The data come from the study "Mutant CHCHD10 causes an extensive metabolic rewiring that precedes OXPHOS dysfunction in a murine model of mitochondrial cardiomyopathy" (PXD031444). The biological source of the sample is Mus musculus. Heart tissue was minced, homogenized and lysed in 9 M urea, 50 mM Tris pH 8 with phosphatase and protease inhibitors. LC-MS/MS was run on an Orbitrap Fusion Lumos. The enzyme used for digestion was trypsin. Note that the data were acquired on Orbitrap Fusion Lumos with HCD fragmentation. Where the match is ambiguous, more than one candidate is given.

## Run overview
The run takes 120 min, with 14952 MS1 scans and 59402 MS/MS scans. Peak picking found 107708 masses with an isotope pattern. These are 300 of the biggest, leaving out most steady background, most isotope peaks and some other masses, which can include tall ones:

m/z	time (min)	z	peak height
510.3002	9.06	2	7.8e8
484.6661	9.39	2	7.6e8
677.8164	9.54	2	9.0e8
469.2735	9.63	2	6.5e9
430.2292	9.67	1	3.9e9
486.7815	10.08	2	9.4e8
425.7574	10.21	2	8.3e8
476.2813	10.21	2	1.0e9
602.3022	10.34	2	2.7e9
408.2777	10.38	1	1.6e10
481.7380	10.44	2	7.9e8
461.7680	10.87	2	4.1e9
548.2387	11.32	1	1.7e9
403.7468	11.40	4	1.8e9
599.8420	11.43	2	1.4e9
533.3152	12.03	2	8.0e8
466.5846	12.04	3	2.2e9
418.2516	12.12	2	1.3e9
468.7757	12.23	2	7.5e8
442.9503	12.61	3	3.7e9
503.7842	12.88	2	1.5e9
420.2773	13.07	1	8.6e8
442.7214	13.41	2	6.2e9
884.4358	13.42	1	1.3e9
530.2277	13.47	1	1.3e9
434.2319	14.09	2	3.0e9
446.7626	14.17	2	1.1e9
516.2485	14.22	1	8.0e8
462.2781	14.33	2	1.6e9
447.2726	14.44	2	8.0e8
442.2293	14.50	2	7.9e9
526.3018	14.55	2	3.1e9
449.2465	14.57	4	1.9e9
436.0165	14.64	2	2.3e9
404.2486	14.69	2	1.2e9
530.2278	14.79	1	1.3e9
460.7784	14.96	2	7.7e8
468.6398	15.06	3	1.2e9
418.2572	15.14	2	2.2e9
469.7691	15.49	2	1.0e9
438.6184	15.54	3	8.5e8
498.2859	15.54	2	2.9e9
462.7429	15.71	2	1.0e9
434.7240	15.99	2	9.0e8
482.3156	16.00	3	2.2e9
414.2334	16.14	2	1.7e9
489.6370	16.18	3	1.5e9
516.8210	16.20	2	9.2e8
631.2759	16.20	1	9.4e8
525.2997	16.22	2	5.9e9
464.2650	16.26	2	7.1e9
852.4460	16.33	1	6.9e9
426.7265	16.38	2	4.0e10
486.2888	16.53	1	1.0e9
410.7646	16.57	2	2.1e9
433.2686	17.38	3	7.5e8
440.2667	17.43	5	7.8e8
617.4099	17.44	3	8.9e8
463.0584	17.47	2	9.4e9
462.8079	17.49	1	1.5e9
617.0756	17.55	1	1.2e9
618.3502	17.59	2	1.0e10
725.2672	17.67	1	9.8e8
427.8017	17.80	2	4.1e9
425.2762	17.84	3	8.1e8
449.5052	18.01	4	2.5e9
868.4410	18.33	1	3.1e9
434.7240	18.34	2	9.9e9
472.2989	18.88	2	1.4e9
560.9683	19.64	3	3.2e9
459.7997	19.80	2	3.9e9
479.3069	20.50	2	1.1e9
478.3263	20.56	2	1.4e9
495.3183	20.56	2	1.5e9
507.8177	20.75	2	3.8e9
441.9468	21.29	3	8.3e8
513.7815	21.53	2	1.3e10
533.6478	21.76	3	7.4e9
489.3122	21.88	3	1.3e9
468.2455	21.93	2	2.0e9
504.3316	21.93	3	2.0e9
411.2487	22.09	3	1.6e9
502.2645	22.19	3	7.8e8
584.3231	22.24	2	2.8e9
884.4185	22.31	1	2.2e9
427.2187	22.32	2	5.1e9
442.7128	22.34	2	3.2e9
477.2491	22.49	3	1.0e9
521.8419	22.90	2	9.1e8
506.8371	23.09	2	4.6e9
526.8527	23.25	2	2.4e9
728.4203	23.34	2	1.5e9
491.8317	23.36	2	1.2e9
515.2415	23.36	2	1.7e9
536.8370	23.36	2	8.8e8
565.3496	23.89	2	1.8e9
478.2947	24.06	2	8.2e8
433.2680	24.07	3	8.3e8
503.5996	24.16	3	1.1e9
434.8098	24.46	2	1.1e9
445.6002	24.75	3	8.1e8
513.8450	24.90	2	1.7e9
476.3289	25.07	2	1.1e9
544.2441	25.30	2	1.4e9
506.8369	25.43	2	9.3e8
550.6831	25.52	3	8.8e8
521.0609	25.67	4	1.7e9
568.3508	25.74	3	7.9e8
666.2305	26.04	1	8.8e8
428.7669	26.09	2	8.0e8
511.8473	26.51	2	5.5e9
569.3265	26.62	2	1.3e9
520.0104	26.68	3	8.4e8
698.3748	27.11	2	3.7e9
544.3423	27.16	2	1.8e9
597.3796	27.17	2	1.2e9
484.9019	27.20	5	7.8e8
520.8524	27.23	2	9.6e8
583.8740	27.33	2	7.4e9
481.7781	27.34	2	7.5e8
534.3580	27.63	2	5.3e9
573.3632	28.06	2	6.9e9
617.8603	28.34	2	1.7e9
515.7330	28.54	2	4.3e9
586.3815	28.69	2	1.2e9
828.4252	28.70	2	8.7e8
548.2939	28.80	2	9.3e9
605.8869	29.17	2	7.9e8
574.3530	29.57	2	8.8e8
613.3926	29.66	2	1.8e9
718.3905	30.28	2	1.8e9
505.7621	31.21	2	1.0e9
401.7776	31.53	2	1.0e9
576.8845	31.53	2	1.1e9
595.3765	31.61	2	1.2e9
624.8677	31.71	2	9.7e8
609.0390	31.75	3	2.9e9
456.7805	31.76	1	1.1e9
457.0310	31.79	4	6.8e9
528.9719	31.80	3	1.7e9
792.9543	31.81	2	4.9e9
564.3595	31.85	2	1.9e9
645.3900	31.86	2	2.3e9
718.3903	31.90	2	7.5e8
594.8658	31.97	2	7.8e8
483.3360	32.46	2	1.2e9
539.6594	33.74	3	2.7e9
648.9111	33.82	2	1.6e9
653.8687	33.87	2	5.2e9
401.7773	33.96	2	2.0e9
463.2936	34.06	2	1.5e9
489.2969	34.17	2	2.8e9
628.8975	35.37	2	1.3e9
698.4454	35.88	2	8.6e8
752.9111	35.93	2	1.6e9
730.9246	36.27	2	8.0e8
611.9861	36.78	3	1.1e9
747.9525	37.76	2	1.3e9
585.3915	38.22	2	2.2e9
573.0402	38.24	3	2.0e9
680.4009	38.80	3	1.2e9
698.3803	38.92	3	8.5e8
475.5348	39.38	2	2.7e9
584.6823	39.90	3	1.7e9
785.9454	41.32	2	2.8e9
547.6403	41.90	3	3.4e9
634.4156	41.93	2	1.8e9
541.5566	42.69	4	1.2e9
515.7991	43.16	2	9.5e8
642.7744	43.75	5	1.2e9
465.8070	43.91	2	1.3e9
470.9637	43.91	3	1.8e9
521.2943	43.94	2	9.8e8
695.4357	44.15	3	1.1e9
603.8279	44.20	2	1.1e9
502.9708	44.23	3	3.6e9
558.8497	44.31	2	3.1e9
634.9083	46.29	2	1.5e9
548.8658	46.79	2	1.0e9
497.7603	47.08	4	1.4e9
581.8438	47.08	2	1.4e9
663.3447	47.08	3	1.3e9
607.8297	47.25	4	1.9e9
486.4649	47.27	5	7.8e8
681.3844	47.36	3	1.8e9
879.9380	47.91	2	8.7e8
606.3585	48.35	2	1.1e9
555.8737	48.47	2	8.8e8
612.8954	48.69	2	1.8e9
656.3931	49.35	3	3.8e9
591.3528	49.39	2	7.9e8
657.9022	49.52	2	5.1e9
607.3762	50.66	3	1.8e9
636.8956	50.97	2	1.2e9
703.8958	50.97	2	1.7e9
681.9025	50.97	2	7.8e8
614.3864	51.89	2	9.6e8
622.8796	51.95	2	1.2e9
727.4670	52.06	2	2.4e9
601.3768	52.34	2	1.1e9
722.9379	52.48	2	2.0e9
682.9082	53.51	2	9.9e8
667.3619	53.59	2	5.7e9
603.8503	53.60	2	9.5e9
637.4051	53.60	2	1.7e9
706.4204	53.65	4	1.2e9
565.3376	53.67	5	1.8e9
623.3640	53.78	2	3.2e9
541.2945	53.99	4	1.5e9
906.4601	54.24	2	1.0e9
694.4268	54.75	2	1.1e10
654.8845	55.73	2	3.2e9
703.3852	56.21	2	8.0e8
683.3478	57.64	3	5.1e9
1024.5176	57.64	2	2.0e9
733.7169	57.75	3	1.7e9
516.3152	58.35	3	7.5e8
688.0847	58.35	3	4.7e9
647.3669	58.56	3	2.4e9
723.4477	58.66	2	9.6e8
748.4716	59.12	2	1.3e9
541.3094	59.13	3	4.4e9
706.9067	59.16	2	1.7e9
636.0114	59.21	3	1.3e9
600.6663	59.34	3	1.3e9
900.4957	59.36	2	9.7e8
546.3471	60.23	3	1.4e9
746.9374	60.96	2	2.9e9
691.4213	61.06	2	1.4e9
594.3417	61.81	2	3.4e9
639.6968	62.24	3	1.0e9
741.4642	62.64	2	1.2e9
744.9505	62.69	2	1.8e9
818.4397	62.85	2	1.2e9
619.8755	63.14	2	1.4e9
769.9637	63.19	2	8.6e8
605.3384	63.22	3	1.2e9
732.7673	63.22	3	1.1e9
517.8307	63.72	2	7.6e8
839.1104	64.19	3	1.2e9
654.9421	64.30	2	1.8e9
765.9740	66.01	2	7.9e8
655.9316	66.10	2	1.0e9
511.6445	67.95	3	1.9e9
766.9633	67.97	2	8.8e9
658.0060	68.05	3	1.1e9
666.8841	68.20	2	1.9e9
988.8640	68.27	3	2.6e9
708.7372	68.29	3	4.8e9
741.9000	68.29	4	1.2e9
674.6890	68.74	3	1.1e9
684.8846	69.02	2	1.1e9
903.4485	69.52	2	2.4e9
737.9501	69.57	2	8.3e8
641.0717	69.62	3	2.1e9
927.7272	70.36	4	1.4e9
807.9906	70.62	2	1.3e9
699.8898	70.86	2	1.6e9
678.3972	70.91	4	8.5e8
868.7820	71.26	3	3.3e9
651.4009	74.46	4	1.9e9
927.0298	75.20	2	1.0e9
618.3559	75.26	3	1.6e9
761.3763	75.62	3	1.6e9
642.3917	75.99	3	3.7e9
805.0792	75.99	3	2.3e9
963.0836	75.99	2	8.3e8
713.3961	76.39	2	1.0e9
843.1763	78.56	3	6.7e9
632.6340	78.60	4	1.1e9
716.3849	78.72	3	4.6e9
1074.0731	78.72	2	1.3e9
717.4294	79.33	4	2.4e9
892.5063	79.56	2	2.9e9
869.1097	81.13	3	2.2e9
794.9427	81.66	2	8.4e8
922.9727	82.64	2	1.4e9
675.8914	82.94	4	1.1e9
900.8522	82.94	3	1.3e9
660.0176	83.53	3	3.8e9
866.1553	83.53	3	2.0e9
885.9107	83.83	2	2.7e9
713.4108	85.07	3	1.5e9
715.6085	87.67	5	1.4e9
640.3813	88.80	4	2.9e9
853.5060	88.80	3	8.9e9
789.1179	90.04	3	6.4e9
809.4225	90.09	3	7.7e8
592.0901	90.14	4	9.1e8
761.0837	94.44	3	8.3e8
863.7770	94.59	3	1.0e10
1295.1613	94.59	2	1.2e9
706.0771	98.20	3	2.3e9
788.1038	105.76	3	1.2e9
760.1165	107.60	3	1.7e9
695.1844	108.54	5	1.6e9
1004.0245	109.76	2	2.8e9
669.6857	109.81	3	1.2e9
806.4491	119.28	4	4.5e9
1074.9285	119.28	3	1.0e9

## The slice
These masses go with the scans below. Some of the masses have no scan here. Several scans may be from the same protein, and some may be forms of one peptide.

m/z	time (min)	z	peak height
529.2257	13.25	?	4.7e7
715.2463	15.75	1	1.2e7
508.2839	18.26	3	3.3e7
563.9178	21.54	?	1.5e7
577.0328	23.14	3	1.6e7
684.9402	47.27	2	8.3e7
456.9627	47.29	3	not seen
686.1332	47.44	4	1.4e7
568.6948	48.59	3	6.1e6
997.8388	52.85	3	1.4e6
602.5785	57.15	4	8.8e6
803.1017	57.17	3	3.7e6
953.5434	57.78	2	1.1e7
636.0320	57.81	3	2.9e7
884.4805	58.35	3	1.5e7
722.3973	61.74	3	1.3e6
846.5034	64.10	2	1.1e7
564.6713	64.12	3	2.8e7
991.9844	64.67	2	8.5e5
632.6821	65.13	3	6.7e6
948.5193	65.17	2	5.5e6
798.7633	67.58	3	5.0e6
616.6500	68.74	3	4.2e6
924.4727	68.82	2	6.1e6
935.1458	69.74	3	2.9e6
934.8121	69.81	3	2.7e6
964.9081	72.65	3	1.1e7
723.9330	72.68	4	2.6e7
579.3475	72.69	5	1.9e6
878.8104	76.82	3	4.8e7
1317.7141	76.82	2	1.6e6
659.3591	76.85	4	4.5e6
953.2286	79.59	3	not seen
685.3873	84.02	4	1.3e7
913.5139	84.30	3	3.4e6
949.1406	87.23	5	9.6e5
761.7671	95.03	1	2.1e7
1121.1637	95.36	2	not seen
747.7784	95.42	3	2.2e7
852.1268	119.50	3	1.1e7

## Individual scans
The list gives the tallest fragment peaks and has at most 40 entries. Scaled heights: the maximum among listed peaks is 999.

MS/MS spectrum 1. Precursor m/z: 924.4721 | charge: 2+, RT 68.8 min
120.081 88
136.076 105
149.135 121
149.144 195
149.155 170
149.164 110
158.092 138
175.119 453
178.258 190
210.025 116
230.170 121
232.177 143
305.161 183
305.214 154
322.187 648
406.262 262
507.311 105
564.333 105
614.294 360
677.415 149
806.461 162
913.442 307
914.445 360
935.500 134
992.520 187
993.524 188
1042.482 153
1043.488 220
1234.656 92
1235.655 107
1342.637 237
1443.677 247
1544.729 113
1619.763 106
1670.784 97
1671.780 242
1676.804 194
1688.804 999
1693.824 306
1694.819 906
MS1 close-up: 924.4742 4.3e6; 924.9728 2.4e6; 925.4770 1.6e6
Possible peptides: {"(+304.21)-TTGLEEGIEYEFR": "99%"}
Peak annotations: 175.12 y1, 322.19 y2, 614.29 y4, 913.44 y7, 1042.48 y8, 406.26 b1, 507.31 b2, 564.33 b3, 677.42 b4, 806.46 b5, 935.50 b6, 992.52 b7, 1234.66 b9, 158.09 y1-NH3, 305.16 y2-NH3, 120.08 imm(F), 136.08 imm(Y), 305.21 whole tag, 993.52 b7+i, 1235.66 b9+i

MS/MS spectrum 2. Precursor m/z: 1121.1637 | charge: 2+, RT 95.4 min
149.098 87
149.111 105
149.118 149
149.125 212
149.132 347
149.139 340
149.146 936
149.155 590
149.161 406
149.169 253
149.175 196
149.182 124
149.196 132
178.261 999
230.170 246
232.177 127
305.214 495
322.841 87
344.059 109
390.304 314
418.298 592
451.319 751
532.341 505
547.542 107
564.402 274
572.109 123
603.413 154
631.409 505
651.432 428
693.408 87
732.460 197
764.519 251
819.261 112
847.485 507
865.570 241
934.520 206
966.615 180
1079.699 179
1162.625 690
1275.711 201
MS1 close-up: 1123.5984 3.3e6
Possible peptides: {"(+304.21)-INVTDSLDLTTLSIK(+304.21)": "99%"}
Peak annotations: 451.32 y1, 564.40 y2, 651.43 y3, 764.52 y4, 865.57 y5, 966.62 y6, 1079.70 y7, 418.30 b1, 532.34 b2, 631.41 b3, 732.46 b4, 847.49 b5, 934.52 b6, 1162.63 b8, 1275.71 b9, 390.30 a1, 603.41 a3, 305.21 whole tag

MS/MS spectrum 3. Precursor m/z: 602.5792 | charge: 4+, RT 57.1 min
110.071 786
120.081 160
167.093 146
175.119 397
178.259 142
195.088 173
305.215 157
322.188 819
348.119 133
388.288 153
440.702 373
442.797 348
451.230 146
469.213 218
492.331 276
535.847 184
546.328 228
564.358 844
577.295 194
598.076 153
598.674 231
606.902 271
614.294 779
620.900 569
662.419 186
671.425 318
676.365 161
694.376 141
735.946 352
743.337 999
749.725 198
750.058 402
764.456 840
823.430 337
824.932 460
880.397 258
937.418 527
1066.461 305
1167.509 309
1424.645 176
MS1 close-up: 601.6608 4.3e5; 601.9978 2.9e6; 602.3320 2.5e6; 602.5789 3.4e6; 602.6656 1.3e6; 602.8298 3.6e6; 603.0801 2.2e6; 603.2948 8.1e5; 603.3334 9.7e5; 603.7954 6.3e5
Possible peptides: {"(+304.21)-FK(+304.21)VSGLTEGHEYEFR": "99%"}
Peak annotations: 175.12 y1, 322.19 y2, 451.23 y3, 614.29 y4, 743.34 y5, 880.40 y6, 440.70 y6²⁺, 937.42 y7, 469.21 y7²⁺, 1066.46 y8, 1167.51 y9, 1424.65 y12, 442.80 b2²⁺, 492.33 b3²⁺, 535.85 b4²⁺, 564.36 b5²⁺, 620.90 b6²⁺, 671.43 b7²⁺, 735.95 b8²⁺, 764.46 b9²⁺, 598.67 b11³⁺, 662.42 b7-H2O²⁺, 598.08 precursor-H2O⁴⁺, 167.09 internal GH-CO, 195.09 internal GH, 110.07 imm(H), 120.08 imm(F), 305.22 whole tag

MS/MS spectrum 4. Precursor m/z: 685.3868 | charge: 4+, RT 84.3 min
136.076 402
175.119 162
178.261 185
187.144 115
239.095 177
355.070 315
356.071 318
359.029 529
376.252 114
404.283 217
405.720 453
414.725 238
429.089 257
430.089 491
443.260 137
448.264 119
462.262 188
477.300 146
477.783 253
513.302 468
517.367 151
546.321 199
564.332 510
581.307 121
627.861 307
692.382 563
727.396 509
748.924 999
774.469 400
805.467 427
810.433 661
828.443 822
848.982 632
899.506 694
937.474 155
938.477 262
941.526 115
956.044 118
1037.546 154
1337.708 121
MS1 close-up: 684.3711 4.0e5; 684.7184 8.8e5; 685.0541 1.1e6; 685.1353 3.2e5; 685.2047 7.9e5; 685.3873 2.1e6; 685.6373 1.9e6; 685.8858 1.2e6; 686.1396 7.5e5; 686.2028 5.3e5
Possible peptides: {"(+304.21)-ATSYTITSLIENQEYK(+304.21)IR": "99%"}
Peak annotations: 175.12 y1, 627.86 y7²⁺, 692.38 y8²⁺, 748.92 y9²⁺, 805.47 y10²⁺, 848.98 y11²⁺, 899.51 y12²⁺, 956.04 y13²⁺, 376.25 b1, 477.30 b2, 564.33 b3, 727.40 b4, 828.44 b5, 941.53 b6, 546.32 b3-H2O, 810.43 b5-H2O, 136.08 imm(Y)

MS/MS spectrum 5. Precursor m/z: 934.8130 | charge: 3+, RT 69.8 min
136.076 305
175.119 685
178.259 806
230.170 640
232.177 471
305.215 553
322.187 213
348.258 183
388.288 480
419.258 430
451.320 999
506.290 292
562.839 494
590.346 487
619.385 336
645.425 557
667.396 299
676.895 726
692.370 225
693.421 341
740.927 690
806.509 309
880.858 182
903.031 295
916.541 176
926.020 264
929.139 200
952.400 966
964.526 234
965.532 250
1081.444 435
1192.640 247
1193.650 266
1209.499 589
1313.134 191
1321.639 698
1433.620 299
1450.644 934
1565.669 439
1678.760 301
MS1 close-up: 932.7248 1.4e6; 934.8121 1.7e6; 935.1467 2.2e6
Possible peptides: {"(+304.21)-NSWK(+304.21)IDQLQEGC(+57.02)SYYFR": "99%"}
Peak annotations: 175.12 y1, 322.19 y2, 952.40 y7, 1081.44 y8, 1209.50 y9, 1450.64 y11, 1565.67 y12, 1678.76 y13, 419.26 b1, 506.29 b2, 692.37 b3, 562.84 b4²⁺, 619.39 b5²⁺, 676.90 b6²⁺, 740.93 b7²⁺, 926.02 b10²⁺, 1433.62 y11-NH3, 929.14 precursor-NH3³⁺, 136.08 imm(Y), 305.22 whole tag

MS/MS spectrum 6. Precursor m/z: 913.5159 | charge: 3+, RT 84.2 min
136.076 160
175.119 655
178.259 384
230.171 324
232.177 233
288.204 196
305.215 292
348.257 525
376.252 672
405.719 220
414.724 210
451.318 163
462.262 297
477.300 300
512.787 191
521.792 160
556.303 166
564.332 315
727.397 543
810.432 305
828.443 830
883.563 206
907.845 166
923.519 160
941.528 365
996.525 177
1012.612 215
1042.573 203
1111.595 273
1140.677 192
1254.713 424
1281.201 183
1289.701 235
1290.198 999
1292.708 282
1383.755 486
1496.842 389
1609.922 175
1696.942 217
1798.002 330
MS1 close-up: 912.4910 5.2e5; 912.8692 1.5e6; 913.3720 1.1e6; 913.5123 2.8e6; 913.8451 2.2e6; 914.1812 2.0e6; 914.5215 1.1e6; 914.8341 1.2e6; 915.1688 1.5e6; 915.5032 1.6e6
Same neutral mass as scan 4, in a different charge state and at about the same time. Shared peaks include scan 4's b1, b2, b3, b4, b5, b6 and y1.
Possible peptides: {"(+304.21)-ATSYTITSLIENQEYK(+304.21)IR": "99%"}
Peak annotations: 175.12 y1, 288.20 y2, 883.56 y4, 1012.61 y5, 1140.68 y6, 1254.71 y7, 1383.76 y8, 1496.84 y9, 1609.92 y10, 1696.94 y11, 1798.00 y12, 376.25 b1, 477.30 b2, 564.33 b3, 727.40 b4, 828.44 b5, 941.53 b6, 1042.57 b7, 810.43 b5-H2O, 923.52 b6-H2O, 1111.60 b8-H2O, 348.26 a1, 907.85 precursor-NH3³⁺, 136.08 imm(Y), 305.22 whole tag

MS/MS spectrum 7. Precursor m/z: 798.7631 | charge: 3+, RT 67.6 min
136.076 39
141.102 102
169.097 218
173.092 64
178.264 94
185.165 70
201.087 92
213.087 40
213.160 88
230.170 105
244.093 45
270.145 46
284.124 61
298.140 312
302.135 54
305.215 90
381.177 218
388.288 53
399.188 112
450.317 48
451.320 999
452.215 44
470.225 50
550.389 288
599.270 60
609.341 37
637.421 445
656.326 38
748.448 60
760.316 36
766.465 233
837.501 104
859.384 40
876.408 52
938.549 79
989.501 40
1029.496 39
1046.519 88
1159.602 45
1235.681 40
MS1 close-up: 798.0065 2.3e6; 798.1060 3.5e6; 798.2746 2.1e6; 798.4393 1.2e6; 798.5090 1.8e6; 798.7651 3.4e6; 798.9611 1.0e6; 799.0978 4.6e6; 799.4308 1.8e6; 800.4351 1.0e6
Possible peptides: {"VLAENEYGIGLPAETAESVK(+304.21)": "99%"}
Peak annotations: 451.32 y1, 550.39 y2, 637.42 y3, 766.47 y4, 837.50 y5, 938.55 y6, 1235.68 y9, 213.16 b2, 656.33 b6, 876.41 b8, 989.50 b9, 1046.52 b10, 1159.60 b11, 748.45 y4-H2O, 609.34 y9-H2O²⁺, 859.38 b8-NH3, 1029.50 b10-NH3, 185.17 a2, 141.10 internal PA-CO, 169.10 internal PA, 173.09 internal TA, 201.09 internal AE, 244.09 internal EN, 284.12 internal AET-H2O, 298.14 internal PAE, 302.14 internal AET, 399.19 internal PAET, 470.23 internal PAETA, 599.27 internal PAETAE, 136.08 imm(Y), 305.22 whole tag

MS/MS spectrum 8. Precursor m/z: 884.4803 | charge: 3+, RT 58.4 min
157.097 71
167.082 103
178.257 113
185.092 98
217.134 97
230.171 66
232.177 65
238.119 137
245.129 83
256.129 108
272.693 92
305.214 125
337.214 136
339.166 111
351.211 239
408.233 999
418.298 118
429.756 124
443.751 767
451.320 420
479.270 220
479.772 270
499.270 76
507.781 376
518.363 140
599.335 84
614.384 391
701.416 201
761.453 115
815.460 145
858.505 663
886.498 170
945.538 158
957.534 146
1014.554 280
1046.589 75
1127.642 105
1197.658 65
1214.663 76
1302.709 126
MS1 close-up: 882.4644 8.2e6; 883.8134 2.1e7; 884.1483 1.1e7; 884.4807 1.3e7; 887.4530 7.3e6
Possible peptides: {"(+304.21)-IM(+15.99)AENAAGISAPSATSPFYK(+304.21) with an M+1 precursor": "85%"}
Peak annotations: 451.32 y1, 614.38 y2, 761.45 y3, 858.51 y4, 429.76 y4²⁺, 945.54 y5, 1046.59 y6, 418.30 b1, 701.42 b4-CH4SO, 815.46 b5-CH4SO, 886.50 b6-CH4SO, 957.53 b7-CH4SO, 1014.55 b8-CH4SO, 1127.64 b9-CH4SO, 238.12 internal SAP-H2O, 256.13 internal SAP, 305.21 whole tag

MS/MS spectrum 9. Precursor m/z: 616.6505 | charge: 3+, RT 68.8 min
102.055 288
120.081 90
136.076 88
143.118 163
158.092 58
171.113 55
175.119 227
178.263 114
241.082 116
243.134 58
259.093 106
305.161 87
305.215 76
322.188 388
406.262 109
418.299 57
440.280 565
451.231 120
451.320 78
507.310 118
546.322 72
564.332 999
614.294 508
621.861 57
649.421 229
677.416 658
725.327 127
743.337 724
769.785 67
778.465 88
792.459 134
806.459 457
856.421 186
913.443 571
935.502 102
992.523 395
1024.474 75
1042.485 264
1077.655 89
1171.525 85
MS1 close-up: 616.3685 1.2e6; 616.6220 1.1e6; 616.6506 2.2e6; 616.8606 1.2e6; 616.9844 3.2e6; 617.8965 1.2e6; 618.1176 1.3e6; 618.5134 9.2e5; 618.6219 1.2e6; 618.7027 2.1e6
Same neutral mass as scan 1, at another charge and at about the same time. Shared peaks include that scan's b5, b6, b7, y1, y2, y4, y7 and y8.
Possible peptides: {"(+304.21)-TTGLEEGIEYEFR": "99%"}
Peak annotations: 175.12 y1, 322.19 y2, 451.23 y3, 614.29 y4, 743.34 y5, 856.42 y6, 913.44 y7, 1042.49 y8, 1171.53 y9, 406.26 b1, 507.31 b2, 564.33 b3, 677.42 b4, 806.46 b5, 935.50 b6, 992.52 b7, 158.09 y1-NH3, 305.16 y2-NH3, 725.33 y5-H2O, 1024.47 y8-H2O, 546.32 b3-H2O, 649.42 a4, 778.47 a5, 143.12 internal GL-CO, 171.11 internal GL, 241.08 internal EE-H2O, 243.13 internal LE, 259.09 internal EE, 102.06 imm(E), 120.08 imm(F), 136.08 imm(Y), 305.22 whole tag

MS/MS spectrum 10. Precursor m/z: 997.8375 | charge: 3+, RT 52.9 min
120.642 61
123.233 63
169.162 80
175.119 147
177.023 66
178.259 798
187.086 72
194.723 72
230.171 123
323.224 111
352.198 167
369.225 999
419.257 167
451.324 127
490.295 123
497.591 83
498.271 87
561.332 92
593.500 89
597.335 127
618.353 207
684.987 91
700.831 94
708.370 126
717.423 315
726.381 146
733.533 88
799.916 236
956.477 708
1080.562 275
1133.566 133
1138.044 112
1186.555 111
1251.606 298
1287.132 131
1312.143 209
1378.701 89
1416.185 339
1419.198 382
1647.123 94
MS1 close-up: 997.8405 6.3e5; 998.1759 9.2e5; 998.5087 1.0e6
Possible peptides: {"(+304.21)-NAAGVFSEPSESTGAITARDEVEPPR": "90%"}
Peak annotations: 175.12 y1, 369.23 y3, 498.27 y4, 597.34 y5, 726.38 y6, 799.92 y15²⁺, 956.48 y18²⁺, 1138.04 y21²⁺, 1251.61 y24²⁺, 1287.13 y25²⁺, 419.26 b1, 490.30 b2, 561.33 b3, 618.35 b4, 717.42 b5, 1080.56 b8, 1133.57 b20²⁺, 1312.14 b23²⁺, 352.20 y3-NH3, 708.37 y6-H2O

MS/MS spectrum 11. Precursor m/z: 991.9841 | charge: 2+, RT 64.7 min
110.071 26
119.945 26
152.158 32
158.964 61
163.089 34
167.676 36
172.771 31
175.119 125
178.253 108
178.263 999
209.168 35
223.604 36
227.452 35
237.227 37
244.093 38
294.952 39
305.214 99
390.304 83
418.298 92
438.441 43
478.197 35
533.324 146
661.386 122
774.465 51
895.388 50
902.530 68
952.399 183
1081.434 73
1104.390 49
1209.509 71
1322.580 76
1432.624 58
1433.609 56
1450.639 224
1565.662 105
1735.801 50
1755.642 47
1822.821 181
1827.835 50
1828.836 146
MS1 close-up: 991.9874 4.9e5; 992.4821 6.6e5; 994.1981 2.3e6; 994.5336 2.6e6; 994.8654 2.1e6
Relative to scan 5, the neutral mass is about 819.46 Da lighter. The peaks in common include scan 5's y1, y7, y8, y9, y11 and y12.
Possible peptides: {"(+304.21)-IDQLQEGC(+57.02)SYYFR": "99%"}
Peak annotations: 175.12 y1, 895.39 y6, 952.40 y7, 1081.43 y8, 1209.51 y9, 1322.58 y10, 1450.64 y11, 1565.66 y12, 418.30 b1, 533.32 b2, 661.39 b3, 774.47 b4, 902.53 b5, 1432.62 y11-H2O, 1433.61 y11-NH3, 390.30 a1, 244.09 internal DQ, 305.21 whole tag

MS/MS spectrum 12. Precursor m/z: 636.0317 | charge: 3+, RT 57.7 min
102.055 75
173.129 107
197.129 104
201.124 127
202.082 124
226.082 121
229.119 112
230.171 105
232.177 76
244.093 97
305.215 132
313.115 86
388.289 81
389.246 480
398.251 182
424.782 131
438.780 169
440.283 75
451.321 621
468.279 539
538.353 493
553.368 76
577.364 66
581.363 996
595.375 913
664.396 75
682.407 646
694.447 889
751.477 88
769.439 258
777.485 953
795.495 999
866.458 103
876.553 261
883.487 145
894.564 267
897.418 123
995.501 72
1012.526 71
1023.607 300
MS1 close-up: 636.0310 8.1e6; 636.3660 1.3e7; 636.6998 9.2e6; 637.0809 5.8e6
Possible peptides: {"(+304.21)-YILTVENSSGSK(+304.21)": "99%"}
Peak annotations: 451.32 y1, 538.35 y2, 595.38 y3, 682.41 y4, 769.44 y5, 883.49 y6, 1012.53 y7, 468.28 b1, 581.36 b2, 694.45 b3, 795.50 b4, 894.56 b5, 1023.61 b6, 577.36 y3-H2O, 664.40 y4-H2O, 866.46 y6-NH3, 995.50 y7-NH3, 777.49 b4-H2O, 876.55 b5-H2O, 440.28 a1, 553.37 a2, 173.13 internal TV-CO, 201.12 internal TV, 202.08 internal NS, 226.08 internal EN-H2O, 229.12 internal VE, 244.09 internal EN, 102.06 imm(E), 305.22 whole tag

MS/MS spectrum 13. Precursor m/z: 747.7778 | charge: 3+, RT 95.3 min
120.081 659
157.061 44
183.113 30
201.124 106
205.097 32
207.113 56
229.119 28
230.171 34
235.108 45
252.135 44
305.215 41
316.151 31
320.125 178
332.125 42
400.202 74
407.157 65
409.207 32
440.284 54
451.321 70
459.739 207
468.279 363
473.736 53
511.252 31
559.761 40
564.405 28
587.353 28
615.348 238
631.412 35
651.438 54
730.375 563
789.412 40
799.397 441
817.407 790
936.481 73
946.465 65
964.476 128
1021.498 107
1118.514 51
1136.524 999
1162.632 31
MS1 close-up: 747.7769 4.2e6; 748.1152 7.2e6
Same neutral mass as scan 2, at another charge and at about the same time. Shared peaks include scan 2's b3, b8, y1, y2 and y3.
Possible peptides: {"(+304.21)-INVTDSLDLTTLSIK(+304.21)": "90%"}
Peak annotations: 451.32 y1, 564.41 y2, 651.44 y3, 631.41 b3, 1162.63 b8, 305.22 whole tag

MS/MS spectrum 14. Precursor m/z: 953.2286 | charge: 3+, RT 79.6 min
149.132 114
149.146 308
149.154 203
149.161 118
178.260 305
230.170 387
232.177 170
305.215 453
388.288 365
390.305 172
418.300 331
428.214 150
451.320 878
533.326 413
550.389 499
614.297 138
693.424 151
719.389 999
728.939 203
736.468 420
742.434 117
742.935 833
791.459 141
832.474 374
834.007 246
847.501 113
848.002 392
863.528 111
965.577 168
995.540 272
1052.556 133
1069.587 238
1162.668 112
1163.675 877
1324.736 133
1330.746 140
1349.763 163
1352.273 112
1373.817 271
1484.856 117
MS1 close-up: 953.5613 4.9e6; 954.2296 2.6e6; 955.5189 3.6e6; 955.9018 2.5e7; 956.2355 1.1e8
Possible peptides: {"(+304.21)-IDADIYGK(+304.21)PIPTTQWVK(+304.21)": "99%"}
Peak annotations: 451.32 y1, 550.39 y2, 736.47 y3, 965.58 y5, 1163.68 y7, 1373.82 y9, 418.30 b1, 533.33 b2, 719.39 b4, 832.47 b5, 995.54 b6, 1052.56 b7, 1484.86 b8, 742.94 b8²⁺, 791.46 b9²⁺, 848.00 b10²⁺, 847.50 y4-NH3, 390.31 a1, 428.21 internal PTTQ, 614.30 internal PTTQW, 305.22 whole tag

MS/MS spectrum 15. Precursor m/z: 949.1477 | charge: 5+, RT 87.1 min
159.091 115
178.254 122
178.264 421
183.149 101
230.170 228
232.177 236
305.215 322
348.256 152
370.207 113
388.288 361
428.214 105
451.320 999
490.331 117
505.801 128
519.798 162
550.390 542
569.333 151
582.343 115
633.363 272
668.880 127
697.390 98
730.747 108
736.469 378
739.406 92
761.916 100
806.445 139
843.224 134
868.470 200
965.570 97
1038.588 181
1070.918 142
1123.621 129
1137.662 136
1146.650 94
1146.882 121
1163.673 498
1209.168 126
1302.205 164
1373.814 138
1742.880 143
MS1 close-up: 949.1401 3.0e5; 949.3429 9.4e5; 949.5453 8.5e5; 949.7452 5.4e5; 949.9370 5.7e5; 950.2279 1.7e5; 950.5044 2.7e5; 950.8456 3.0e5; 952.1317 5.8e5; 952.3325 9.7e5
Relative to scan 14, this peptide measures about 1884.04 Da heavier. Recurring here: that scan's y1, y2, y3, y5, y7 and y9.
Possible peptides: {"(+304.21)-YRDTVVVQAGESFK(+304.21)IDADIYGK(+304.21)PIPTTQWVK(+304.21)": "90%"}
Peak annotations: 451.32 y1, 550.39 y2, 736.47 y3, 965.57 y5, 1163.67 y7, 582.34 y7²⁺, 1373.81 y9, 739.41 b3, 370.21 b3²⁺, 1038.59 b6, 519.80 b6²⁺, 1137.66 b7, 569.33 b7²⁺, 633.36 b8²⁺, 668.88 b9²⁺, 697.39 b10²⁺, 761.92 b11²⁺, 1209.17 b16²⁺, 806.45 b16³⁺, 1302.21 b18²⁺, 868.47 b18³⁺, 1123.62 b22³⁺, 1146.65 y7-NH3, 428.21 internal PTTQ, 490.33 internal GK(+304.21), 159.09 imm(W), 305.22 whole tag

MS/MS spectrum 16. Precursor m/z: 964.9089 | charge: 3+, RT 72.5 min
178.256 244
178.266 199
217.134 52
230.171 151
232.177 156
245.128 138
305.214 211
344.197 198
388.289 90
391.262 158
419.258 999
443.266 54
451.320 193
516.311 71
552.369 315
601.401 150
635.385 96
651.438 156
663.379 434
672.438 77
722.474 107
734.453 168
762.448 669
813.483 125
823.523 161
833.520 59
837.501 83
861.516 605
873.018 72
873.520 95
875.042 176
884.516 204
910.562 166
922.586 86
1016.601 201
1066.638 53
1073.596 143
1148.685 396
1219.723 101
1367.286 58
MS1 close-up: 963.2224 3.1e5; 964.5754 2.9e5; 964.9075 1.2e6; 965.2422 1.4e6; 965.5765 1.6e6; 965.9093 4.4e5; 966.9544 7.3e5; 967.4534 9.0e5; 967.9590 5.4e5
Possible peptides: {"(+304.21)-NPFVVPDAPK(+304.21)APEVTAVTK(+304.21)": "99%"}
Peak annotations: 451.32 y1, 552.37 y2, 651.44 y3, 722.47 y4, 823.52 y5, 922.59 y6, 1148.69 y8, 1219.72 y9, 875.04 y11²⁺, 910.56 y12²⁺, 1016.60 y14²⁺, 419.26 b1, 516.31 b2, 663.38 b3, 762.45 b4, 861.52 b5, 1073.60 b7, 837.50 b10²⁺, 873.02 b11²⁺, 391.26 a1, 635.39 a3, 734.45 a4, 833.52 a5, 217.13 internal PF-CO, 245.13 internal PF, 344.20 internal PFV, 443.27 internal PFVV, 601.40 internal APK(+304.21), 672.44 internal APK(+304.21)A, 813.48 internal PDAPK(+304.21), 884.52 internal PDAPK(+304.21)A, 305.21 whole tag, 873.52 b11²⁺+i

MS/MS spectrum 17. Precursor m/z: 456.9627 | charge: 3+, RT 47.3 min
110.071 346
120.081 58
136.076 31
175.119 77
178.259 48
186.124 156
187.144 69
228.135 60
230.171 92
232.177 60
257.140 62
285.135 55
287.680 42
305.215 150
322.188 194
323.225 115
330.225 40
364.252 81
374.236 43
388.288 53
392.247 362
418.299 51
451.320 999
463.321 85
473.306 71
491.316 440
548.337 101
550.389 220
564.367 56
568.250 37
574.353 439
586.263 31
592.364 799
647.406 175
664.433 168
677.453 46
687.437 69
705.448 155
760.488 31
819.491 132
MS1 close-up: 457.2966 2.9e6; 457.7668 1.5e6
Possible peptides: {"(+304.21)-SVTINVK(+304.21)": "99%"}
Peak annotations: 451.32 y1, 550.39 y2, 664.43 y3, 392.25 b1, 491.32 b2, 592.36 b3, 705.45 b4, 819.49 b5, 647.41 y3-NH3, 760.49 y4-NH3, 473.31 b2-H2O, 574.35 b3-H2O, 687.44 b4-H2O, 364.25 a1, 463.32 a2, 564.37 a3, 677.45 a4, 228.14 internal IN, 305.22 whole tag

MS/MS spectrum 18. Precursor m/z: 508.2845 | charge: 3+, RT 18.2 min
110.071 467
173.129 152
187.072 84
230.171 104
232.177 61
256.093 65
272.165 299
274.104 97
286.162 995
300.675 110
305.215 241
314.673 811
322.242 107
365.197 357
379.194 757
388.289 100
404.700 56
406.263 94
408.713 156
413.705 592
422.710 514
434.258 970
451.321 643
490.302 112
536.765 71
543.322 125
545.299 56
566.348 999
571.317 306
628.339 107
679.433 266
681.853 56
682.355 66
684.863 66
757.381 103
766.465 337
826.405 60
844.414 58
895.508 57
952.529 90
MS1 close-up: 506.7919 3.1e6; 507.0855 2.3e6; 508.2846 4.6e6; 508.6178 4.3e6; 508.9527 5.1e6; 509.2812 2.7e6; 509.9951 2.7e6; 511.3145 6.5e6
Possible peptides: {"(+304.21)-EHGESLDK(+304.21)": "99%"}
Peak annotations: 451.32 y1, 566.35 y2, 679.43 y3, 766.47 y4, 895.51 y5, 952.53 y6, 545.30 y7²⁺, 434.26 b1, 571.32 b2, 286.16 b2²⁺, 628.34 b3, 314.67 b3²⁺, 757.38 b4, 379.19 b4²⁺, 844.41 b5, 422.71 b5²⁺, 536.77 b7²⁺, 826.41 b5-H2O, 413.71 b5-H2O²⁺, 406.26 a1, 543.32 a2, 187.07 internal GE, 256.09 internal GES-H2O, 274.10 internal GES, 110.07 imm(H), 305.22 whole tag

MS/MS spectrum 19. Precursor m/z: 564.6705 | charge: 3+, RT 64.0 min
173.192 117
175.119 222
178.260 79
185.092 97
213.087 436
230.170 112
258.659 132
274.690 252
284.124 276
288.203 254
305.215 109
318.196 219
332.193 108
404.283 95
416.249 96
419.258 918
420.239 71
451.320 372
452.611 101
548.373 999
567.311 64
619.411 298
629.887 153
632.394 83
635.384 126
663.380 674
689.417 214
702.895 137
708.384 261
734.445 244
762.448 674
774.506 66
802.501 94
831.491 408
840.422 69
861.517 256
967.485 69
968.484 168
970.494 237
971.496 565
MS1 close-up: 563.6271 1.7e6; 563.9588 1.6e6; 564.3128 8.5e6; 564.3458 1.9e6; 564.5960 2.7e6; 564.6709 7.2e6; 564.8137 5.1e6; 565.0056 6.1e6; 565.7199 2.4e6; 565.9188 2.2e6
Relative to scan 16, the neutral mass is about 1200.72 Da lighter. The peaks in common include that scan's b1, b3, b4, b5 and y1. Shifted by that mass, divided by the ion's charge: scan 16's y11²⁺ to 274.69 (y2²⁺ here), y14²⁺ to 416.25 (y5²⁺ here).
Possible peptides: {"(+304.21)-NPFVVPDAPK(+304.21)": "99%"}
Peak annotations: 451.32 y1, 548.37 y2, 274.69 y2²⁺, 619.41 y3, 734.45 y4, 831.49 y5, 416.25 y5²⁺, 419.26 b1, 663.38 b3, 762.45 b4, 861.52 b5, 635.38 a3, 185.09 internal PD-CO, 213.09 internal PD, 284.12 internal PDA, 305.22 whole tag

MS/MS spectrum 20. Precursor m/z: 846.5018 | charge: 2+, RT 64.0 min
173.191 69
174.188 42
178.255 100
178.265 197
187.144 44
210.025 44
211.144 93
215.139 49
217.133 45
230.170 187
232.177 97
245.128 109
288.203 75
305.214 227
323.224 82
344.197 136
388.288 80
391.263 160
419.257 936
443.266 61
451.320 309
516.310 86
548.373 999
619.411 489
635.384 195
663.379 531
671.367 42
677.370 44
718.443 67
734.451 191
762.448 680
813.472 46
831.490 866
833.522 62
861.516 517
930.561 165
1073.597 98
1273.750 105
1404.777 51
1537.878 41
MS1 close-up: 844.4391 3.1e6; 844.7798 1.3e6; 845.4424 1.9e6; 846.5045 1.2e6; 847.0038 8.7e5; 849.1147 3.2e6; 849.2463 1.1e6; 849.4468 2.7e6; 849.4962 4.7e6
Same neutral mass as scan 19, at another charge and at about the same time. Shared peaks include that scan's b1, b3, b4, b5, y1, y2, y3 and y5.
Possible peptides: {"(+304.21)-NPFVVPDAPK(+304.21)": "99%"}
Peak annotations: 451.32 y1, 548.37 y2, 619.41 y3, 831.49 y5, 930.56 y6, 1273.75 y9, 419.26 b1, 516.31 b2, 663.38 b3, 762.45 b4, 861.52 b5, 1073.60 b7, 813.47 y5-H2O, 391.26 a1, 635.38 a3, 734.45 a4, 833.52 a5, 217.13 internal PF-CO, 245.13 internal PF, 344.20 internal PFV, 443.27 internal PFVV, 305.21 whole tag

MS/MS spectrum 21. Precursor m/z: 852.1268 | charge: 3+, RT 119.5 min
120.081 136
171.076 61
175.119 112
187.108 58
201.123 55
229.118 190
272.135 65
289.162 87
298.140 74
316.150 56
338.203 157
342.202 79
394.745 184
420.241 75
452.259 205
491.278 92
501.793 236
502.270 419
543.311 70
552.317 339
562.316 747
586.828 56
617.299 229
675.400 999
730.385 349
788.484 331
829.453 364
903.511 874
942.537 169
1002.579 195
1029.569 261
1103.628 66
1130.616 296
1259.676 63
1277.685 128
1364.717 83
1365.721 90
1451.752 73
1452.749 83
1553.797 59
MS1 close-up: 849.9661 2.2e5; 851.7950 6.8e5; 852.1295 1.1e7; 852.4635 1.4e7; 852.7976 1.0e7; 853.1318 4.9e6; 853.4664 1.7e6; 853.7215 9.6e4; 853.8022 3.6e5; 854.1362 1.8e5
Possible peptides: {"(+304.21)-DAAIIDVTSSFTSLVLDNVNR": "99%"}
Peak annotations: 175.12 y1, 289.16 y2, 502.27 y4, 617.30 y5, 730.39 y6, 829.45 y7, 942.54 y8, 1029.57 y9, 1130.62 y10, 1364.72 y12, 1451.75 y13, 420.24 b1, 491.28 b2, 562.32 b3, 675.40 b4, 788.48 b5, 903.51 b6, 1002.58 b7, 1103.63 b8, 1277.69 b10, 272.14 y2-NH3, 1259.68 b10-H2O, 201.12 internal VT, 229.12 internal ID, 298.14 internal DVT-H2O, 316.15 internal DVT, 342.20 internal IID, 120.08 imm(F), 1365.72 y12+i, 1452.75 y13+i

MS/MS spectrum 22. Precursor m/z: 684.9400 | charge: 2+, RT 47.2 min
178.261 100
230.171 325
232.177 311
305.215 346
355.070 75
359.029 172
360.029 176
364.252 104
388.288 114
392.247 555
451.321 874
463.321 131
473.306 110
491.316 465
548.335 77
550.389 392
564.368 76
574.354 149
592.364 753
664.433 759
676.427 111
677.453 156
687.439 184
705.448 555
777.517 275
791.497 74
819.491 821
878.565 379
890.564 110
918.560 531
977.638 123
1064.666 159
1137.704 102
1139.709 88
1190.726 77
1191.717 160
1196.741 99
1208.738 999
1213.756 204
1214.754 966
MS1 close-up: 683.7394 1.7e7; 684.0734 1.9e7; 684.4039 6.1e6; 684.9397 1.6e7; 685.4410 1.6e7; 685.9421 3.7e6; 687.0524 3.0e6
The same neutral mass as scan 17, in a different charge state and at about the same time. Shared peaks include that scan's b1, b2, b3, b4, b5, y1, y2 and y3.
Possible peptides: {"(+304.21)-SVTINVK(+304.21)": "99%"}
Peak annotations: 451.32 y1, 550.39 y2, 664.43 y3, 777.52 y4, 878.57 y5, 977.64 y6, 392.25 b1, 491.32 b2, 592.36 b3, 705.45 b4, 819.49 b5, 918.56 b6, 473.31 b2-H2O, 574.35 b3-H2O, 687.44 b4-H2O, 364.25 a1, 463.32 a2, 564.37 a3, 677.45 a4, 791.50 a5, 890.56 a6, 676.43 precursor-NH3²⁺, 305.22 whole tag

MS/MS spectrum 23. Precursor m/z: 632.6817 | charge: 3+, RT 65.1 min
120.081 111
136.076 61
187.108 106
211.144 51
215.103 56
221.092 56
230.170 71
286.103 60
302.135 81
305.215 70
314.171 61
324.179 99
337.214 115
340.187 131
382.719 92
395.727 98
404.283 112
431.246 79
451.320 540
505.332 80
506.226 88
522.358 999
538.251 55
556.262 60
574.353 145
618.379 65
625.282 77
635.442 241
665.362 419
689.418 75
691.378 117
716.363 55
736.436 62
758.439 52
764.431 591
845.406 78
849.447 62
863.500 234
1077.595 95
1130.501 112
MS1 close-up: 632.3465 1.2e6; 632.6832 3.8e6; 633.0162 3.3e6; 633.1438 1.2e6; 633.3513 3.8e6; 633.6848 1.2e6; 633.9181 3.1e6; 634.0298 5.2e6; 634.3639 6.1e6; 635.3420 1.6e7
Possible peptides: {"YGVGEPLESESLIAK(+304.21)": "99%"}
Peak annotations: 451.32 y1, 522.36 y2, 635.44 y3, 221.09 b2, 506.23 b5, 716.36 b7, 845.41 b8, 505.33 y2-NH3, 1130.50 b11-H2O, 340.19 internal EPL, 556.26 internal PLESE, 136.08 imm(Y), 305.22 whole tag

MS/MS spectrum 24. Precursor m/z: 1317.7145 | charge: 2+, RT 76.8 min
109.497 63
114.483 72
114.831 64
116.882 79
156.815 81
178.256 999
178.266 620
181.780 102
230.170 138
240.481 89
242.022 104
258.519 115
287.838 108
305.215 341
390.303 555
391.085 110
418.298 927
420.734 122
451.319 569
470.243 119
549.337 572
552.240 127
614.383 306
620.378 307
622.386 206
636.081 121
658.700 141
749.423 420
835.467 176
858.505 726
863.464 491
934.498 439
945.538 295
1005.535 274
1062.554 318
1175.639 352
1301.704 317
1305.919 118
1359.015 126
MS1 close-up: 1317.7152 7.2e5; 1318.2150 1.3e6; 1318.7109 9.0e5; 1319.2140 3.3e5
Possible peptides: {"(+304.21)-IMAENAAGISAPSATSPFYK(+304.21)": "99%"}
Peak annotations: 451.32 y1, 614.38 y2, 858.51 y4, 945.54 y5, 1301.70 y9, 418.30 b1, 549.34 b2, 620.38 b3, 749.42 b4, 863.46 b5, 934.50 b6, 1005.54 b7, 1062.55 b8, 1175.64 b9, 390.30 a1, 835.47 a5, 305.22 whole tag

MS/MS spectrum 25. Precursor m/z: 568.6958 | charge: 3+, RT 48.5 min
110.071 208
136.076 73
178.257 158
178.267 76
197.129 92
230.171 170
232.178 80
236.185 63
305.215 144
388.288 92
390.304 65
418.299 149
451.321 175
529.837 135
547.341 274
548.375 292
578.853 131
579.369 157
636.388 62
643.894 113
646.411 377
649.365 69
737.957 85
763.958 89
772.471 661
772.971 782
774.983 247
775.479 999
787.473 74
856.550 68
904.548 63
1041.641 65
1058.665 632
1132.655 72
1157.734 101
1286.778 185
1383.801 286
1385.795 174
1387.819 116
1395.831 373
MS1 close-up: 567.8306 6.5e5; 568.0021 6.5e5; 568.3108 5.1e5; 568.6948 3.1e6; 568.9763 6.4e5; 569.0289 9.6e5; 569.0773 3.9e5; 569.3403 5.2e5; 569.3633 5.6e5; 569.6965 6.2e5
Possible peptides: {"(+304.21)-IEVPISGRPK(+304.21)": "99%"}
Peak annotations: 451.32 y1, 548.38 y2, 1058.67 y7, 529.84 y7²⁺, 1157.73 y8, 579.37 y8²⁺, 1286.78 y9, 643.89 y9²⁺, 418.30 b1, 547.34 b2, 646.41 b3, 856.55 b5, 578.85 b8²⁺, 1041.64 y7-NH3, 390.30 a1, 305.22 whole tag

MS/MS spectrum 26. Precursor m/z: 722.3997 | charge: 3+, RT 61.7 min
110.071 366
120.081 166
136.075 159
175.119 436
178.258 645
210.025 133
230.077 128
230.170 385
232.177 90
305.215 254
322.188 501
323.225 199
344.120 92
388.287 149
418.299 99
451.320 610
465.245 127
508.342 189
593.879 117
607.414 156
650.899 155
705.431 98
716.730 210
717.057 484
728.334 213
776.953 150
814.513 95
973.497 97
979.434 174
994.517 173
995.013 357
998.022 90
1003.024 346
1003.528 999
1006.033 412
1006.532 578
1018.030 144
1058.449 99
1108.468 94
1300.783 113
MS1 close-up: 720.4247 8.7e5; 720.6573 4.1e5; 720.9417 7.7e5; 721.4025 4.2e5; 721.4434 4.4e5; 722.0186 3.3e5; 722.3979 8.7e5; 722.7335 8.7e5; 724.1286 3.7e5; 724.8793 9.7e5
Possible peptides: {"(+304.21)-LRVTGLLENHNYEFR": "99%"}
Peak annotations: 175.12 y1, 322.19 y2, 728.33 y5, 979.43 y7, 1108.47 y8, 418.30 b1, 593.88 b8²⁺, 1300.78 b9, 650.90 b9²⁺, 814.51 b5-NH3, 716.73 precursor-NH3³⁺, 110.07 imm(H), 120.08 imm(F), 136.08 imm(Y), 305.22 whole tag

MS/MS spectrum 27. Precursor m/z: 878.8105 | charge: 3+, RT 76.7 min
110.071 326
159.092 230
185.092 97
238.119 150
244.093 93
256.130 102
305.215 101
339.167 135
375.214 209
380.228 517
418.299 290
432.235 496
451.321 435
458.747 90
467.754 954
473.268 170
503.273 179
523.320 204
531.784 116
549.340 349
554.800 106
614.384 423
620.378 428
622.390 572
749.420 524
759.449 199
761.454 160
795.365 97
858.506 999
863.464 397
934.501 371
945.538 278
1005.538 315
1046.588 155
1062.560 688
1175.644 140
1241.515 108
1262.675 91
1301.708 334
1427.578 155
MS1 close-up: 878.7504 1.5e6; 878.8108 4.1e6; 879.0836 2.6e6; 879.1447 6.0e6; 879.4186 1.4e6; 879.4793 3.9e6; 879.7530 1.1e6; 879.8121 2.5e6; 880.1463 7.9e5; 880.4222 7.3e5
The same neutral mass as scan 24, in a different charge state and at about the same time. Shared peaks include that scan's b7, b8, b9, y1, y2, y4, y5 and y9.
Possible peptides: {"(+304.21)-IMAENAAGISAPSATSPFYK(+304.21)": "99%"}
Peak annotations: 451.32 y1, 614.38 y2, 761.45 y3, 858.51 y4, 945.54 y5, 473.27 y5²⁺, 1046.59 y6, 1301.71 y9, 418.30 b1, 549.34 b2, 620.38 b3, 749.42 b4, 863.46 b5, 934.50 b6, 1005.54 b7, 1062.56 b8, 1175.64 b9, 1262.68 b10, 185.09 internal PS, 238.12 internal SAP-H2O, 244.09 internal EN, 256.13 internal SAP, 305.22 whole tag
Further peaks fit a co-eluting peptide: (+304.21)-AFVHWYVGEGMEEGEFSEAR/3 at m/z 878.75, with 523.32 b2, 622.39 b3, 759.45 b4, 795.37 y7, 1241.52 y11, 1427.58 y13

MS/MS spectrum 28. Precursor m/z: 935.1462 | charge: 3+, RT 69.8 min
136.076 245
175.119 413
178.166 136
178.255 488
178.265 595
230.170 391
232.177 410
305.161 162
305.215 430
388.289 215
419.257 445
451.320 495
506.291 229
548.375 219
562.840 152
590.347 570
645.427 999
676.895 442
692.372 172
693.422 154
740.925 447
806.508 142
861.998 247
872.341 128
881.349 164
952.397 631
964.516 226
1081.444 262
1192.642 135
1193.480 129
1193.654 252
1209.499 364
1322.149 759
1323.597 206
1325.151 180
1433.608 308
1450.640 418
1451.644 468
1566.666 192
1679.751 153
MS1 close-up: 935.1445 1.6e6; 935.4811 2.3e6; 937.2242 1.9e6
Possible peptides: {"(+304.21)-NSWK(+304.21)IDQLQEGC(+57.02)SYYFR with an M+1 precursor": "99%"}
Peak annotations: 175.12 y1, 952.40 y7, 1081.44 y8, 1209.50 y9, 1450.64 y11, 419.26 b1, 506.29 b2, 692.37 b3, 562.84 b4²⁺, 676.90 b6²⁺, 740.93 b7²⁺, 305.16 y2-NH3, 1433.61 y11-NH3, 136.08 imm(Y), 305.22 whole tag, 1451.64 y11+i

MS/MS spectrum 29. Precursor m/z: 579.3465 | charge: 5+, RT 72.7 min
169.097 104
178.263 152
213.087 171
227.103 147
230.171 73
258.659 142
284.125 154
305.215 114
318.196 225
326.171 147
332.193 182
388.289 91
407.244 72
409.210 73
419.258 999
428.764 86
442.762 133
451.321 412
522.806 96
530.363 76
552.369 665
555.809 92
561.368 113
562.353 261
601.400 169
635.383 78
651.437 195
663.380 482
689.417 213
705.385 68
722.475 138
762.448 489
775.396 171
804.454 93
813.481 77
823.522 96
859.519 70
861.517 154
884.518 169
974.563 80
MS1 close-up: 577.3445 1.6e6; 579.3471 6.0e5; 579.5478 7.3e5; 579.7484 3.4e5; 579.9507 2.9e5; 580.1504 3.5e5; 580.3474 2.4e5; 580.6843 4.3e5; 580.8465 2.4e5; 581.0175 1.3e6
The same neutral mass as scan 16, at another charge and at about the same time. The peaks in common include scan 16's b3, b4, b5, y1, y2, y3, y4 and y5.
Possible peptides: {"(+304.21)-NPFVVPDAPK(+304.21)APEVTAVTK(+304.21)": "99%"}
Peak annotations: 451.32 y1, 552.37 y2, 651.44 y3, 722.48 y4, 823.52 y5, 419.26 b1, 663.38 b3, 762.45 b4, 861.52 b5, 635.38 a3, 169.10 internal AP, 213.09 internal PD, 227.10 internal PE, 284.13 internal PDA, 326.17 internal PEV, 530.36 internal PK(+304.21), 601.40 internal APK(+304.21), 813.48 internal PDAPK(+304.21), 884.52 internal PDAPK(+304.21)A, 305.22 whole tag

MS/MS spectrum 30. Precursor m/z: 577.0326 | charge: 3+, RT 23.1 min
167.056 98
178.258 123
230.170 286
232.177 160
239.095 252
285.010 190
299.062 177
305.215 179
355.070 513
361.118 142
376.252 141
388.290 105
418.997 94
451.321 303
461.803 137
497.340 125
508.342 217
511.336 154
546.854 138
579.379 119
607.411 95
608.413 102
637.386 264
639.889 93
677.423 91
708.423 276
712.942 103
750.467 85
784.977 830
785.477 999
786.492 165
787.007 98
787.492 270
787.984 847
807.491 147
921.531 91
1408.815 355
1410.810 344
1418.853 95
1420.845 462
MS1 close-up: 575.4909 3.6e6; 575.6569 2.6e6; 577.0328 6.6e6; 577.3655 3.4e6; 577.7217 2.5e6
Possible peptides: {"(+304.21)-AK(+304.21)NVAGEK(+304.21)": "98%"}
Peak annotations: 451.32 y1, 637.39 y3, 708.42 y4, 807.49 y5, 921.53 y6, 677.42 y7²⁺, 376.25 b1, 461.80 b3²⁺, 511.34 b4²⁺, 546.85 b5²⁺, 639.89 b7²⁺, 305.22 whole tag

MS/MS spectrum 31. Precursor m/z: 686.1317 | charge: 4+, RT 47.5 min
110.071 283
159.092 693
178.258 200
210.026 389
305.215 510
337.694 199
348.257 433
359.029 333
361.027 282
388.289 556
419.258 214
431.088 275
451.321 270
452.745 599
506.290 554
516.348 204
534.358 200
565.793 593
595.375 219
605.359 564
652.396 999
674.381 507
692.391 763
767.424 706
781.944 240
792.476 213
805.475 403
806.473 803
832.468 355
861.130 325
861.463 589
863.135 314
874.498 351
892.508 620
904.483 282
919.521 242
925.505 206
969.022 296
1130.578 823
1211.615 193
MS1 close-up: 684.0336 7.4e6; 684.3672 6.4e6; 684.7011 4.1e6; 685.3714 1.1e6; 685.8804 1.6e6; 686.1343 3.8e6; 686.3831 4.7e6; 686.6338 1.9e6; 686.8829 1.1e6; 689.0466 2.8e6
Possible peptides: {"(+304.21)-NSVSLSWTK(+304.21)PEHDGGSK(+304.21)": "99%"}
Peak annotations: 451.32 y1, 595.38 y3, 652.40 y4, 767.42 y5, 904.48 y6, 452.75 y6²⁺, 1130.58 y8, 565.79 y8²⁺, 781.94 y9²⁺, 832.47 y10²⁺, 925.51 y11²⁺, 969.02 y12²⁺, 419.26 b1, 506.29 b2, 605.36 b3, 692.39 b4, 805.48 b5, 892.51 b6, 806.47 b9²⁺, 919.52 b11²⁺, 674.38 b4-H2O, 874.50 b6-H2O, 516.35 internal TK(+304.21)-H2O, 534.36 internal TK(+304.21), 110.07 imm(H), 159.09 imm(W), 305.22 whole tag

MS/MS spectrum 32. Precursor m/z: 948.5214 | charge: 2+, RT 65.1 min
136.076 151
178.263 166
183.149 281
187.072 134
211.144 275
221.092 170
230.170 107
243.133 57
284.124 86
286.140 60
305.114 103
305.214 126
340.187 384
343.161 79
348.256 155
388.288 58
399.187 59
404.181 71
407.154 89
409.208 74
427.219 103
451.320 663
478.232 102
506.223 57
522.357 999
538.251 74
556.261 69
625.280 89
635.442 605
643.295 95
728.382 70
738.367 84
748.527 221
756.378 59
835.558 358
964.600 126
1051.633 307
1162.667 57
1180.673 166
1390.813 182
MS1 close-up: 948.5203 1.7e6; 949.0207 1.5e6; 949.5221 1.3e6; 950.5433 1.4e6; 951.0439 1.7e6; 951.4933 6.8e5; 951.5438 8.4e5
The same neutral mass as scan 23, at another charge and at about the same time. Recurring here: scan 23's b2, b5, y1, y2 and y3.
Possible peptides: {"YGVGEPLESESLIAK(+304.21)": "99%"}
Peak annotations: 451.32 y1, 522.36 y2, 635.44 y3, 748.53 y4, 835.56 y5, 964.60 y6, 1051.63 y7, 1180.67 y8, 1390.81 y10, 221.09 b2, 506.22 b5, 1162.67 y8-H2O, 478.23 a5, 183.15 internal PL-CO, 187.07 internal GE, 211.14 internal PL, 243.13 internal LE, 284.12 internal GEP, 286.14 internal VGE, 340.19 internal EPL, 343.16 internal GVGE, 427.22 internal PLES, 556.26 internal PLESE, 643.30 internal PLESES, 136.08 imm(Y), 305.21 whole tag

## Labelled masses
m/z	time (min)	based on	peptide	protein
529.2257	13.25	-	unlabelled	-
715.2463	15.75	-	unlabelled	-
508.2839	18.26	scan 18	(+304.21)-EHGESLDK(+304.21)	Ttn
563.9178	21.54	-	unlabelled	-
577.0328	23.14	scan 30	(+304.21)-AK(+304.21)NVAGEK(+304.21)	Ttn
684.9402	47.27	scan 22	(+304.21)-SVTINVK(+304.21)	Ttn
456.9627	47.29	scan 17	(+304.21)-SVTINVK(+304.21)	Ttn
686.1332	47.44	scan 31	(+304.21)-NSVSLSWTK(+304.21)PEHDGGSK(+304.21)	Ttn
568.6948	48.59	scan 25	(+304.21)-IEVPISGRPK(+304.21)	Ttn
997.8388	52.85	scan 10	(+304.21)-NAAGVFSEPSESTGAITARDEVEPPR	Ttn
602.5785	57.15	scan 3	(+304.21)-FK(+304.21)VSGLTEGHEYEFR	Ttn
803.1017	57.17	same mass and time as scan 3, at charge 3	(+304.21)-FK(+304.21)VSGLTEGHEYEFR	Ttn
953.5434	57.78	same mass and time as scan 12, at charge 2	(+304.21)-YILTVENSSGSK(+304.21)	Ttn
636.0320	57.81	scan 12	(+304.21)-YILTVENSSGSK(+304.21)	Ttn
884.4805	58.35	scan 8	(+304.21)-IM(+15.99)AENAAGISAPSATSPFYK(+304.21) with an M+1 precursor	Ttn
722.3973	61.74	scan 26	(+304.21)-LRVTGLLENHNYEFR	Ttn
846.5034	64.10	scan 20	(+304.21)-NPFVVPDAPK(+304.21)	Ttn
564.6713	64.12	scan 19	(+304.21)-NPFVVPDAPK(+304.21)	Ttn
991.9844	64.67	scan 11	(+304.21)-IDQLQEGC(+57.02)SYYFR	Ttn
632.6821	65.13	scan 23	YGVGEPLESESLIAK(+304.21)	Ttn
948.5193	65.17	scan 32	YGVGEPLESESLIAK(+304.21)	Ttn
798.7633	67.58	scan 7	VLAENEYGIGLPAETAESVK(+304.21)	Ttn
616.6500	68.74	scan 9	(+304.21)-TTGLEEGIEYEFR	Ttn
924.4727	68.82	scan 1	(+304.21)-TTGLEEGIEYEFR	Ttn
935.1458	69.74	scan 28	(+304.21)-NSWK(+304.21)IDQLQEGC(+57.02)SYYFR with an M+1 precursor	Ttn
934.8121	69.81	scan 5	(+304.21)-NSWK(+304.21)IDQLQEGC(+57.02)SYYFR	Ttn
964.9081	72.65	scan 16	(+304.21)-NPFVVPDAPK(+304.21)APEVTAVTK(+304.21)	Ttn
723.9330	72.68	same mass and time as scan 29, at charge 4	(+304.21)-NPFVVPDAPK(+304.21)APEVTAVTK(+304.21)	Ttn
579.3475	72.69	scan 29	(+304.21)-NPFVVPDAPK(+304.21)APEVTAVTK(+304.21)	Ttn
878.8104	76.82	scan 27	(+304.21)-IMAENAAGISAPSATSPFYK(+304.21)	Ttn
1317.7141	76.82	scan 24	(+304.21)-IMAENAAGISAPSATSPFYK(+304.21)	Ttn
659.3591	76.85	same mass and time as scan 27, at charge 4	(+304.21)-IMAENAAGISAPSATSPFYK(+304.21)	Ttn
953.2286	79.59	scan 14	(+304.21)-IDADIYGK(+304.21)PIPTTQWVK(+304.21)	Ttn
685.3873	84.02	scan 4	(+304.21)-ATSYTITSLIENQEYK(+304.21)IR	Ttn
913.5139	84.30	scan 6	(+304.21)-ATSYTITSLIENQEYK(+304.21)IR	Ttn
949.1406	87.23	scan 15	(+304.21)-YRDTVVVQAGESFK(+304.21)IDADIYGK(+304.21)PIPTTQWVK(+304.21)	Ttn
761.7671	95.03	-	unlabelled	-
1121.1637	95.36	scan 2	(+304.21)-INVTDSLDLTTLSIK(+304.21)	Ttn
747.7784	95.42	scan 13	(+304.21)-INVTDSLDLTTLSIK(+304.21)	Ttn
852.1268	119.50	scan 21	(+304.21)-DAAIIDVTSSFTSLVLDNVNR	Ttn

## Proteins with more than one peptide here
- Scans 1, 2, 3, 4, 5, 6, 7, 8, 9, 10, 11, 12, 13, 14, 15, 16, 17, 18, 19, 20, 21, 22, 23, 24, 25, 26, 27, 28, 29, 30, 31 and 32: 22 peptides of Titin (Ttn, A2ASS6). These scans cover residues 23503-23537, 23602-23619, 23686-23693, 23718-23729, 23814-23833, 24191-24203, 24306-24331, 24338-24368, 24407-24421, 24506-24539, 24585-24599, 24774-24794, 24879-24895, 24934-24950, 25038-25047 and 25065-25079 of its 35213 residues.